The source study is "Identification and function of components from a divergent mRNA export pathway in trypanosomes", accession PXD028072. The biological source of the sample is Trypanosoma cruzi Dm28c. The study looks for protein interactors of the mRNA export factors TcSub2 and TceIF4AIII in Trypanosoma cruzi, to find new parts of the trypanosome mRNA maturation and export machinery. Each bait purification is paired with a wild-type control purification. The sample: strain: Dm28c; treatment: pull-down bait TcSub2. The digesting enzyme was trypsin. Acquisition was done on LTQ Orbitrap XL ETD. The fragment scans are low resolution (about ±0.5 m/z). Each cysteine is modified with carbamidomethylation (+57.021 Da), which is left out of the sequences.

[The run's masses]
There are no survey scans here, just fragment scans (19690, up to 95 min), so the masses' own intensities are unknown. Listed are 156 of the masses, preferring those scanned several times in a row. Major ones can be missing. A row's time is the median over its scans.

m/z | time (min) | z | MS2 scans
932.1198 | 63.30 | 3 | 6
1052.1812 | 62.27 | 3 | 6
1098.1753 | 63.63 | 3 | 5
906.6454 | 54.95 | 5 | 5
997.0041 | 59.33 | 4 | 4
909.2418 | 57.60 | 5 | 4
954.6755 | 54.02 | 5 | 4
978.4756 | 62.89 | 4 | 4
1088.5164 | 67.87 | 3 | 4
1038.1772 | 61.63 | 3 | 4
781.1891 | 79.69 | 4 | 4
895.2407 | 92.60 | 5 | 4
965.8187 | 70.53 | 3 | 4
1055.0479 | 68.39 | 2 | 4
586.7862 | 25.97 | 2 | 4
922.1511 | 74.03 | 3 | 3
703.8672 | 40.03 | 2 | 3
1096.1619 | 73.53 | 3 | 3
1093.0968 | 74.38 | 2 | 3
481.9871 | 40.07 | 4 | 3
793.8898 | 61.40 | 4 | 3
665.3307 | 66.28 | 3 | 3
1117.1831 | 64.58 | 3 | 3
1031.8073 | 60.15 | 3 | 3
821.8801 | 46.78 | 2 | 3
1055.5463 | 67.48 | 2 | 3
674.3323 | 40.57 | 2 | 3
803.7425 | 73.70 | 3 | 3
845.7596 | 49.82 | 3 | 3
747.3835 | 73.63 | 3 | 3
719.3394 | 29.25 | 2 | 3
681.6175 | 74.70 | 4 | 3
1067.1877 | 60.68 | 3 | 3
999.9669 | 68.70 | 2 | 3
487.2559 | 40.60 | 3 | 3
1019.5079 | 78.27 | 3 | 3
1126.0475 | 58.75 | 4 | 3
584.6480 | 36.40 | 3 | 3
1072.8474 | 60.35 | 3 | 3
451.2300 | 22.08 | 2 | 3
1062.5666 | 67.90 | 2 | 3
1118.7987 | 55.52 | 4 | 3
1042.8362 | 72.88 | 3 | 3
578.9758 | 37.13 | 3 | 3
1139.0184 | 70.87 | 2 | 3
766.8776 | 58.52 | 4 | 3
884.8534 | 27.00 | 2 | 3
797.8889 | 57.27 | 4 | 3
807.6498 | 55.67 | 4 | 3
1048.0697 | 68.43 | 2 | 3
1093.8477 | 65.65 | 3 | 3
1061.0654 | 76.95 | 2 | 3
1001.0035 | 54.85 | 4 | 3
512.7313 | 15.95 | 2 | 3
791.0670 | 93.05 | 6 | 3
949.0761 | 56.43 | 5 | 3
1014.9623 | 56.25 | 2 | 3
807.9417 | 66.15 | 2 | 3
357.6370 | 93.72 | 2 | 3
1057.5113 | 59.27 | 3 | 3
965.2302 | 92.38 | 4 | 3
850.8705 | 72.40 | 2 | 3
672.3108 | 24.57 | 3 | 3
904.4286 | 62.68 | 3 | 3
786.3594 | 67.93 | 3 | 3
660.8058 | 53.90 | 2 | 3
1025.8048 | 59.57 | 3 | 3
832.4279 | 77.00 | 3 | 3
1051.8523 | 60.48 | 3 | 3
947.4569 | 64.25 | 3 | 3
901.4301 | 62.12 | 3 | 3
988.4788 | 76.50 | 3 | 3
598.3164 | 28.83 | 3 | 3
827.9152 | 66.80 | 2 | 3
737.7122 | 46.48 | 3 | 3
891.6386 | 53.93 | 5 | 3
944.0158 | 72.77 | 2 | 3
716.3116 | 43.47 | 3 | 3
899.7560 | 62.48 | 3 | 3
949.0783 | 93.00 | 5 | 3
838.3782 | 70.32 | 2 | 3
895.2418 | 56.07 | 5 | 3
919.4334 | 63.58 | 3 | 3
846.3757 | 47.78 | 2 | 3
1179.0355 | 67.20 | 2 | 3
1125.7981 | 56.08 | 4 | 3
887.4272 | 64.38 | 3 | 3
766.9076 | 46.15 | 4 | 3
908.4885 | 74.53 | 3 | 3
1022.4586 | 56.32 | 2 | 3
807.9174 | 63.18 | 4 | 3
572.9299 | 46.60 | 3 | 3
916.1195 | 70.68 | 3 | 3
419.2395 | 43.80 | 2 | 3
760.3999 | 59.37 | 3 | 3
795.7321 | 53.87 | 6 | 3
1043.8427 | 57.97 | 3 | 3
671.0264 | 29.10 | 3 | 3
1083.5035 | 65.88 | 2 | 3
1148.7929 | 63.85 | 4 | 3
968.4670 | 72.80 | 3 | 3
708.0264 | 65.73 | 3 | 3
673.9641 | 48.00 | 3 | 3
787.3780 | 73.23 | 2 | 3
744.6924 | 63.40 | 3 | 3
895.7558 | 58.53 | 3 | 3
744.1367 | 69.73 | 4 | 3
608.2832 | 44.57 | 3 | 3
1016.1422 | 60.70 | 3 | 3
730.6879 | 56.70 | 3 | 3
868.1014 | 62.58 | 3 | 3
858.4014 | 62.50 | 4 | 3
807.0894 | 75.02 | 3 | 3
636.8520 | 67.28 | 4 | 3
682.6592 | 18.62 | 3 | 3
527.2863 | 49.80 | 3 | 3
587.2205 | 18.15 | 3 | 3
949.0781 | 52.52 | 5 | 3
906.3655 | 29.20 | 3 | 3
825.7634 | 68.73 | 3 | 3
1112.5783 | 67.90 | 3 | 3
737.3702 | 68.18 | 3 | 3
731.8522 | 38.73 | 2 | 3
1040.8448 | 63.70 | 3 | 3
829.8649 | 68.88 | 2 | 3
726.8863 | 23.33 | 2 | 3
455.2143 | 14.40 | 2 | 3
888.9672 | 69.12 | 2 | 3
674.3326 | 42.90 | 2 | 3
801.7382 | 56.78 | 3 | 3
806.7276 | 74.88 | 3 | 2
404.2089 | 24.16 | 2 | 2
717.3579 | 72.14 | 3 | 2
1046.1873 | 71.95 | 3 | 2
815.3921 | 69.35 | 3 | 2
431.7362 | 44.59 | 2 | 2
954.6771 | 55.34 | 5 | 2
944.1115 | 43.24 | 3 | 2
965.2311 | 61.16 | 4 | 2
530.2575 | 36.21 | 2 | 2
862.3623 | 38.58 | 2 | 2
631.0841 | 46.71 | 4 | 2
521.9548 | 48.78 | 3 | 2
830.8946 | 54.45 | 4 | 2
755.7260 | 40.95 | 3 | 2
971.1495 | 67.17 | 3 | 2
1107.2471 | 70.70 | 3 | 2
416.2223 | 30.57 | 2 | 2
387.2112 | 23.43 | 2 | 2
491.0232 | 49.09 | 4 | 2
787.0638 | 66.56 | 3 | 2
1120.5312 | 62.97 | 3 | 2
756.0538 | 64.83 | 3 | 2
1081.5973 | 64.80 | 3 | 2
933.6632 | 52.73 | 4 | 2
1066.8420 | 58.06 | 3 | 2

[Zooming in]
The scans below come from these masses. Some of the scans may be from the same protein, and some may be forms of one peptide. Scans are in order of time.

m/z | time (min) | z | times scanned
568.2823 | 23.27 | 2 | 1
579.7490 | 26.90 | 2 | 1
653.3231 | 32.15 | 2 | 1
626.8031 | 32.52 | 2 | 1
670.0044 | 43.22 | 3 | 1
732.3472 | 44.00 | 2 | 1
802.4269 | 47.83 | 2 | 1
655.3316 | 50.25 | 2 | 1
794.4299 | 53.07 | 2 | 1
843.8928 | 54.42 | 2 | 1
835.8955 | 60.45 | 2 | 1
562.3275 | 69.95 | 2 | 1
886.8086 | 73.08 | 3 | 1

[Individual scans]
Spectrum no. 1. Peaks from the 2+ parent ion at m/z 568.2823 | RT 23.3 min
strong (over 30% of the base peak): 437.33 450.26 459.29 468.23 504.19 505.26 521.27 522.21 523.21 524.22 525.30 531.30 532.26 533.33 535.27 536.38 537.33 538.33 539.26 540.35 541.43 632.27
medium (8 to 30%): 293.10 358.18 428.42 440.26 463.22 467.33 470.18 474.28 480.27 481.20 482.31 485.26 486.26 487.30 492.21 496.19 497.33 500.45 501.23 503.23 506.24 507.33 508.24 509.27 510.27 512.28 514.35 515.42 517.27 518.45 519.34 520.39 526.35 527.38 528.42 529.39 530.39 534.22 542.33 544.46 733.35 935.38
What each peak is: 632.27 y6 | 733.35 y7 | 935.38 y9 | 468.23 y9 2+ | 486.26 b5-H2O | 504.19 y4 or b5
Candidates, best first:
1) VTTTTGAEAER, probable
From: Kinesin (TCDM_07969, V5B8X9)

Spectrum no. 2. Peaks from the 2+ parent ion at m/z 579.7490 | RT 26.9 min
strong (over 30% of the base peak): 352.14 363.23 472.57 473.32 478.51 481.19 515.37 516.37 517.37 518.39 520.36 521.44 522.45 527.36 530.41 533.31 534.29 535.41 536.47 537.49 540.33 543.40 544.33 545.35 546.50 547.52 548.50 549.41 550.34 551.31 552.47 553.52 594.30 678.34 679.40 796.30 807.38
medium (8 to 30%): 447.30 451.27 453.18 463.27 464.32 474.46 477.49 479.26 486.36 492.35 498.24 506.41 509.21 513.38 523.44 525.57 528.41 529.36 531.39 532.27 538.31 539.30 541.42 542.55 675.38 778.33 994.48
What each peak is: 363.23 y3 | 678.34 y6 | 807.38 y7 | 530.41 y9 2+ | 352.14 b3 | 481.19 b4 | 594.30 b5 | 796.30 b7 | 778.33 b7-H2O | 994.48 b9-H2O | 453.18 a4 | 679.40 y6 isotope
Candidates, best first:
1) [+42.0106]-GDHELSDSEK, confident
From: Eukaryotic peptide chain release factor subunit 1 (TCDM_04483, V5BGE7)

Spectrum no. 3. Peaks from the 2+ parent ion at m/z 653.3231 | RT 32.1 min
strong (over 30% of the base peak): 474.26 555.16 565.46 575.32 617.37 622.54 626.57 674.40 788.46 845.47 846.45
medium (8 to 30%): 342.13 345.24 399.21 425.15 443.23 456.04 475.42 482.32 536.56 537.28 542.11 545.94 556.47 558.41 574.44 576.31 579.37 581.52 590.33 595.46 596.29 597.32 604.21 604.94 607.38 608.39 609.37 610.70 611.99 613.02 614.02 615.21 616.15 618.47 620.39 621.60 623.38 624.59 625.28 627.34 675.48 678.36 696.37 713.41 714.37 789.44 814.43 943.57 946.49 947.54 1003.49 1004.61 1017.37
What each peak is: 345.24 y3 | 474.26 y4 | 575.32 y5 | 674.40 y6 | 788.46 y7 | 845.47 y8 | 946.49 y9 | 1003.49 y10 | 545.94 y11 2+ | 574.44 y12 2+ | 342.13 b5-H2O | 443.23 b6-H2O | 615.21 b8-NH3 | 814.43 b10-H2O | 475.42 y4 isotope | 576.31 y5 isotope | 675.48 y6 isotope | 789.44 y7 isotope | 846.45 y8 isotope | 947.54 y9 isotope | 1004.61 y10 isotope
Candidates, best first:
1) GTGSGTGNVTEGLR, confident
From: Cell differentiation protein (TCDM_02430, V5BLQ5)

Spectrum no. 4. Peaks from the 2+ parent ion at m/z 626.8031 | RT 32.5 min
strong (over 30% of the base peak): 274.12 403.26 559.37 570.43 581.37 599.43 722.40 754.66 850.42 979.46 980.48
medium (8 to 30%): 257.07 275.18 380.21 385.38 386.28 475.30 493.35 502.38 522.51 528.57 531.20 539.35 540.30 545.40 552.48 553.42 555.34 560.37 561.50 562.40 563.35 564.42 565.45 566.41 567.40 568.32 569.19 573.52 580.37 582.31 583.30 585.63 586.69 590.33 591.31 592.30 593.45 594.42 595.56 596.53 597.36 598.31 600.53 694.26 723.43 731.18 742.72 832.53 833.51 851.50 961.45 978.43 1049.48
What each peak is: 275.18 y3 | 403.26 y4 | 502.38 y5 | 559.37 y6 | 722.40 y7 | 850.42 y8 | 979.46 y9 | 570.43 y10 2+ | 274.12 b2 | 531.20 b4 | 694.26 b5 | 978.43 b8 | 1049.48 b9 | 961.45 b8-NH3 or y9-H2O | 560.37 y6 isotope | 723.43 y7 isotope | 851.50 y8 isotope | 980.48 y9 isotope
Candidates, best first:
1) LCEQYGVQAGK, confident
From: Pyrroline-5-carboxylate reductase (TCDM_02525, V5BVR2)

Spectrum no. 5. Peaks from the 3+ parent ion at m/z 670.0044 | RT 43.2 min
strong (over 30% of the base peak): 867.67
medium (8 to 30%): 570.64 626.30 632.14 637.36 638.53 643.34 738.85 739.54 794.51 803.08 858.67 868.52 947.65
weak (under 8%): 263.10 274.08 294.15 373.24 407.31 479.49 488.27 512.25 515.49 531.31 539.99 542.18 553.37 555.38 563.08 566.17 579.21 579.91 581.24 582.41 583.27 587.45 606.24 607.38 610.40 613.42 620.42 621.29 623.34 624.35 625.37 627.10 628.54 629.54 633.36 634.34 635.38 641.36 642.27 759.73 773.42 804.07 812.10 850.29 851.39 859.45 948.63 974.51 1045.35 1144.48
What each peak is: 373.24 y3 | 488.27 y4 | 587.45 y5 | 773.42 y7 | 515.49 y10 2+ | 738.85 y14 2+ | 803.08 y15 2+ | 947.65 y17 2+ | 632.14 y17 3+ | 531.31 b4 | 850.29 b7 | 641.36 y6-NH3 | 570.64 y11-H2O 2+ or y11-NH3 2+ | 626.30 y17-H2O 3+ or y17-NH3 3+ | 867.67 y16 2+ or b16 2+
Candidates, best first:
1) LCEQYGVQAGKDAVDVVR isolated at M+1, confident
From: Pyrroline-5-carboxylate reductase (TCDM_02525, V5BVR2)

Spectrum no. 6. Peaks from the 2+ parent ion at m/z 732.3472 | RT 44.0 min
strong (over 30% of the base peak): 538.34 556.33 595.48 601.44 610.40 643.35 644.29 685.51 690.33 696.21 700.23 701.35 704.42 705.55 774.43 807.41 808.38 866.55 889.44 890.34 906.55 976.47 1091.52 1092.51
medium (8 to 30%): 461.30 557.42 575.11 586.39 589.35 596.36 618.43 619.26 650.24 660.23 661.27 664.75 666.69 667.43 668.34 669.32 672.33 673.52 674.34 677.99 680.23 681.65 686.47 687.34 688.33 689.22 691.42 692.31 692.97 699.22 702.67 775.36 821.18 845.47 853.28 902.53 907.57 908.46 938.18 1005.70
What each peak is: 556.33 y5 | 643.35 y6 | 774.43 y7 | 889.44 y8 | 976.47 y9 | 1091.52 y10 | 610.40 y11 2+ | 575.11 b5 | 690.33 b6 | 908.46 b8 | 538.34 y5-H2O | 672.33 b6-H2O | 557.42 y5 isotope | 644.29 y6 isotope | 775.36 y7 isotope | 1092.51 y10 isotope
Candidates, best first:
1) MLQDSDMSPAQLK, confident
From: Pyrroline-5-carboxylate reductase (TCDM_02525, V5BVR2)

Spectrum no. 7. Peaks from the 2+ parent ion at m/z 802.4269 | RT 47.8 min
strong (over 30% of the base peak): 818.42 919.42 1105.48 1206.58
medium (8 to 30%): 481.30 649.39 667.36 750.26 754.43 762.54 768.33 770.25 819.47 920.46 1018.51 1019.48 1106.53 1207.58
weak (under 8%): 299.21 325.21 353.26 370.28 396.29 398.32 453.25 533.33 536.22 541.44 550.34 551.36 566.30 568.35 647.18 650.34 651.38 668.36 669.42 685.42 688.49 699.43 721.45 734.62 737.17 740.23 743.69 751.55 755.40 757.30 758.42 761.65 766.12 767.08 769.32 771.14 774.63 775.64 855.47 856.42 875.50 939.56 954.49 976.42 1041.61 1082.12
What each peak is: 536.22 y4 | 721.45 y6 | 818.42 y7 | 919.42 y8 | 1018.51 y9 | 1105.48 y10 | 1206.58 y11 | 398.32 b5 | 685.42 b8 | 481.30 b6-H2O | 568.35 b7-H2O | 667.36 b8-H2O | 768.33 b9-H2O | 370.28 a5 | 758.42 a9 | 855.47 a10 | 668.36 b8-H2O isotope | 769.32 b9-H2O isotope | 819.47 y7 isotope | 920.46 y8 isotope | 1019.48 y9 isotope | 1106.53 y10 isotope | 1207.58 y11 isotope
Candidates, best first:
1) VGAGLTSVTPNALM[+15.9949]TR, confident
From: Pyrroline-5-carboxylate reductase (TCDM_02525, V5BVR2)

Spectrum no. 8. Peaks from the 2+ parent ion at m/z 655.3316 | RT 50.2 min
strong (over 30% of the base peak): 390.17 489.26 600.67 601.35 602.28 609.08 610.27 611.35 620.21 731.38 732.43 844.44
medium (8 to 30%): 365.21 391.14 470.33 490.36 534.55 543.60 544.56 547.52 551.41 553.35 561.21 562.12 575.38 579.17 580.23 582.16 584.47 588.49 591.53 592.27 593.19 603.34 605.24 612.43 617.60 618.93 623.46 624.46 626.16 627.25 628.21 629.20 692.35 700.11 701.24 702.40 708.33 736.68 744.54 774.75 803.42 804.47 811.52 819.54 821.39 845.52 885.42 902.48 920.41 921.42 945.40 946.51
What each peak is: 390.17 y3 | 489.26 y4 | 602.28 y5 | 731.38 y6 | 844.44 y7 | 945.40 y8 | 553.35 y9 2+ | 365.21 b3 | 579.17 b5 | 708.33 b6 | 821.39 b7 | 920.41 b8 | 561.21 b5-H2O | 391.14 y3 isotope | 490.36 y4 isotope | 603.34 y5 isotope | 732.43 y6 isotope | 845.52 y7 isotope | 921.42 b8 isotope
Candidates, best first:
1) FGCTLELVTNR, confident
From: Eukaryotic peptide chain release factor subunit 1 (TCDM_04483, V5BGE7)

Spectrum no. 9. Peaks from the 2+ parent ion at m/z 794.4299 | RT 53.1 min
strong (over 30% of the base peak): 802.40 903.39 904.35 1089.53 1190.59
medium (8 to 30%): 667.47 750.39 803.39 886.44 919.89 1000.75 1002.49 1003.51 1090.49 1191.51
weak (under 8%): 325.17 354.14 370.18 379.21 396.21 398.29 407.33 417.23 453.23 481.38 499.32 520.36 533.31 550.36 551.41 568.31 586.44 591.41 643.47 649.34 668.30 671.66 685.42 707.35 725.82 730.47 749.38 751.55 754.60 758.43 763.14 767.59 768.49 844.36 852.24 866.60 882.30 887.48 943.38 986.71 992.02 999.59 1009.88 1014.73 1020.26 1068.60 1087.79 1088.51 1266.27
Compared with scan 7, the neutral mass is about 15.99 Da lighter. Recurring here: scan 7's b5 and b8. Shifted by that mass: that scan's y4 to 520.36, y7 to 802.40, y8 to 903.39, y9 to 1002.49, y10 to 1089.53.
What each peak is: 520.36 y4 | 591.41 y5 | 802.40 y7 | 903.39 y8 | 1002.49 y9 | 1089.53 y10 | 1190.59 y11 | 398.29 b5 | 499.32 b6 | 685.42 b8 | 1068.60 b12 | 886.44 y8-NH3 | 481.38 b6-H2O | 568.31 b7-H2O | 667.47 b8-H2O | 768.49 b9-H2O | 370.18 a5 | 758.43 a9 | 668.30 b8-H2O isotope | 803.39 y7 isotope | 887.48 y8-NH3 isotope | 904.35 y8 isotope | 1003.51 y9 isotope | 1090.49 y10 isotope | 1191.51 y11 isotope
Candidates, best first:
1) VGAGLTSVTPNALMTR, confident
From: Pyrroline-5-carboxylate reductase (TCDM_02525, V5BVR2)

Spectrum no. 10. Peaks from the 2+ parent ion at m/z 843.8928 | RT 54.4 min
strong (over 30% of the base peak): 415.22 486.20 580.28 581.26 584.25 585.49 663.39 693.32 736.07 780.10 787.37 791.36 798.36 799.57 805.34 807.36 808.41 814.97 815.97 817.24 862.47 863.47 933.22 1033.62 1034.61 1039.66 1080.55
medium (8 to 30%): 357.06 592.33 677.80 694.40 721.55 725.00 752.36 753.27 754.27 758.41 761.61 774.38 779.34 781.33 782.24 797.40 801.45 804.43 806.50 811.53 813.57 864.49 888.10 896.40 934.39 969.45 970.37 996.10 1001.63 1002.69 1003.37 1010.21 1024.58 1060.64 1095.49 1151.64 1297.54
What each peak is: 592.33 y6 | 663.39 y7 | 791.36 y8 | 862.47 y9 | 1080.55 y11 | 754.27 b6 | 896.40 b8 | 1095.49 b10 | 774.38 y8-NH3 | 807.36 b7-H2O | 797.40 a7
Candidates, best first:
1) DQAYEFAAQAVM[+15.9949]GAAK, probable
From: Pyrroline-5-carboxylate reductase (TCDM_02525, V5BVR2)

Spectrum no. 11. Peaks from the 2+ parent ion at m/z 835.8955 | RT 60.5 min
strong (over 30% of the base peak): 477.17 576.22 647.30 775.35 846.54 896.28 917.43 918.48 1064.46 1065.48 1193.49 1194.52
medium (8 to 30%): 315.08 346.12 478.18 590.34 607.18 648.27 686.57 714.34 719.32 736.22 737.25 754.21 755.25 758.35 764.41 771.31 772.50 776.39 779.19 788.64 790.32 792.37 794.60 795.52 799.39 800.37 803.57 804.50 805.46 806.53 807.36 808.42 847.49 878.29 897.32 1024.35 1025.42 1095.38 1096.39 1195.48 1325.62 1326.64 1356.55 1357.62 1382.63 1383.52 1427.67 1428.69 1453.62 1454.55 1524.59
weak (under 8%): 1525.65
Compared with scan 10, this peptide measures about 15.99 Da lighter. Recurring here: that scan's b6, b8 and b10. Moved by the same mass: that scan's y6 to 576.22, y7 to 647.30, y8 to 775.35, y9 to 846.54, y11 to 1064.46.
What each peak is: 346.12 y4 | 477.17 y5 | 576.22 y6 | 647.30 y7 | 775.35 y8 | 846.54 y9 | 917.43 y10 | 1064.46 y11 | 1193.49 y12 | 1356.55 y13 | 1427.67 y14 | 714.34 y14 2+ | 315.08 b3 | 607.18 b5 | 754.21 b6 | 896.28 b8 | 1024.35 b9 | 1095.38 b10 | 1325.62 b12 | 1382.63 b13 | 1453.62 b14 | 1524.59 b15 | 758.35 y8-NH3 | 736.22 b6-H2O | 878.29 b8-H2O | 648.27 y7 isotope | 755.25 b6 isotope | 776.39 y8 isotope | 847.49 y9 isotope | 897.32 b8 isotope | 918.48 y10 isotope | 1025.42 b9 isotope | 1065.48 y11 isotope | 1096.39 b10 isotope | 1326.64 b12 isotope | 1357.62 y13 isotope | 1428.69 y14 isotope | 1454.55 b14 isotope | 1525.65 b15 isotope
Candidates, best first:
1) DQAYEFAAQAVMGAAK, confident
From: Pyrroline-5-carboxylate reductase (TCDM_02525, V5BVR2)

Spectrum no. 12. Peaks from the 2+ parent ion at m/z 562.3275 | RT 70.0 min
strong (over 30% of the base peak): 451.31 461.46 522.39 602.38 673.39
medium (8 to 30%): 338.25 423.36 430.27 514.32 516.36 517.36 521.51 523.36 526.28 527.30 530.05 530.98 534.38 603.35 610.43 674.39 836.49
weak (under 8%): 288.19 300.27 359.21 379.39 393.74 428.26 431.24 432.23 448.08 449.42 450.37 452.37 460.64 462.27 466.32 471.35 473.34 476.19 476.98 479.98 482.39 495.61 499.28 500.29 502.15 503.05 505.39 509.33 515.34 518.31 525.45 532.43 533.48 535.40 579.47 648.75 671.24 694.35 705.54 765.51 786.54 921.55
What each peak is: 288.19 y2 | 359.21 y3 | 430.27 y4 | 602.38 y6 | 673.39 y7 | 786.54 y8 | 338.25 b3 | 451.31 b4 | 522.39 b5 | 579.47 b6 | 694.35 b7 | 765.51 b8 | 836.49 b9 | 527.30 y5-H2O | 505.39 b5-NH3 | 423.36 a4 | 921.55 a10 | 431.24 y4 isotope | 452.37 b4 isotope | 523.36 b5 isotope | 603.35 y6 isotope | 674.39 y7 isotope
Candidates, best first:
1) [-17.0265]-QLLLAGDAALR, confident
From: J domain-containing protein (TCDM_06728, V5BKH0)

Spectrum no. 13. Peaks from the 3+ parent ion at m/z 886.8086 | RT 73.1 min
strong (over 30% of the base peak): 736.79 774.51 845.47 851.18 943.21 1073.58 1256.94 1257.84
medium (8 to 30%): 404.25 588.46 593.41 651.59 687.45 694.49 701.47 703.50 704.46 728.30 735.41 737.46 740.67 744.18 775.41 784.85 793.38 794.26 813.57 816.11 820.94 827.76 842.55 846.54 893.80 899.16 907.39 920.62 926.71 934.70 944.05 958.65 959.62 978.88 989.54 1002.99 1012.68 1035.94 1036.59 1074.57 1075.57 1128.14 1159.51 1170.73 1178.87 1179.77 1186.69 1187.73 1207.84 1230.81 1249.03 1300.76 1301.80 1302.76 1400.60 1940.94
What each peak is: 404.25 y4 | 588.46 y6 | 703.50 y7 | 774.51 y8 | 845.47 y9 | 958.65 y10 | 1073.58 y11 | 1186.69 y12 | 1940.94 y20 | 1230.81 y25 2+ | 820.94 y25 3+ | 989.54 b10 | 1159.51 b12 | 701.47 b14 2+ | 736.79 b15 2+ | 793.38 b16 2+ | 851.18 b17 2+ | 907.39 b18 2+ | 943.21 b19 2+ | 978.88 b20 2+ | 1035.94 b21 2+ | 1128.14 b23 2+ | 1178.87 b24 2+ | 1256.94 b26 2+ | 593.41 a6 | 704.46 y7 isotope | 846.54 y9 isotope | 959.62 y10 isotope | 1074.57 y11 isotope | 1187.73 y12 isotope
Candidates, best first:
1) VVDVAHPGDVGLNQAIDLAADALTGVK, confident
From: Eukaryotic peptide chain release factor subunit 1 (TCDM_04483, V5BGE7)

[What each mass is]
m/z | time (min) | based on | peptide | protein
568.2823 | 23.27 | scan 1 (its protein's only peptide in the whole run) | VTTTTGAEAER | Kinesin (V5B8X9) (rests on one peptide)
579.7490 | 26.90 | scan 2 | [+42.0106]-GDHELSDSEK | Eukaryotic peptide chain release factor subunit 1 (V5BGE7)
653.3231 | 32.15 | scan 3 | GTGSGTGNVTEGLR | Cell differentiation protein (V5BLQ5)
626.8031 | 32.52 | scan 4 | LCEQYGVQAGK | Pyrroline-5-carboxylate reductase (V5BVR2)
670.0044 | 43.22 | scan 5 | LCEQYGVQAGKDAVDVVR isolated at M+1 | Pyrroline-5-carboxylate reductase (V5BVR2)
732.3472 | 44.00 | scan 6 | MLQDSDMSPAQLK | Pyrroline-5-carboxylate reductase (V5BVR2)
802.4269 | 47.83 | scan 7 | VGAGLTSVTPNALM[+15.9949]TR | Pyrroline-5-carboxylate reductase (V5BVR2)
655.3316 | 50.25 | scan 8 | FGCTLELVTNR | Eukaryotic peptide chain release factor subunit 1 (V5BGE7)
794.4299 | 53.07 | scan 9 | VGAGLTSVTPNALMTR | Pyrroline-5-carboxylate reductase (V5BVR2)
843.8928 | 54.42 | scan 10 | DQAYEFAAQAVM[+15.9949]GAAK | Pyrroline-5-carboxylate reductase (V5BVR2)
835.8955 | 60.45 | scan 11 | DQAYEFAAQAVMGAAK | Pyrroline-5-carboxylate reductase (V5BVR2)
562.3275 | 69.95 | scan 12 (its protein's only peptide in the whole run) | [-17.0265]-QLLLAGDAALR | J domain-containing protein (V5BKH0) (rests on one peptide)
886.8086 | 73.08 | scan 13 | VVDVAHPGDVGLNQAIDLAADALTGVK | Eukaryotic peptide chain release factor subunit 1 (V5BGE7)

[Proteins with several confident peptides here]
- Scans 2, 8 and 13: 3 peptides of Eukaryotic peptide chain release factor subunit 1 (TCDM_04483, V5BGE7). These scans cover residues 2-11, 254-280 and 388-398 of its 452 residues.
- Scans 4, 5, 6, 7, 9, 10 and 11: 5 peptides of Pyrroline-5-carboxylate reductase (TCDM_02525, V5BVR2). These scans cover residues 43-60, 124-139 and 196-224 of its 269 residues.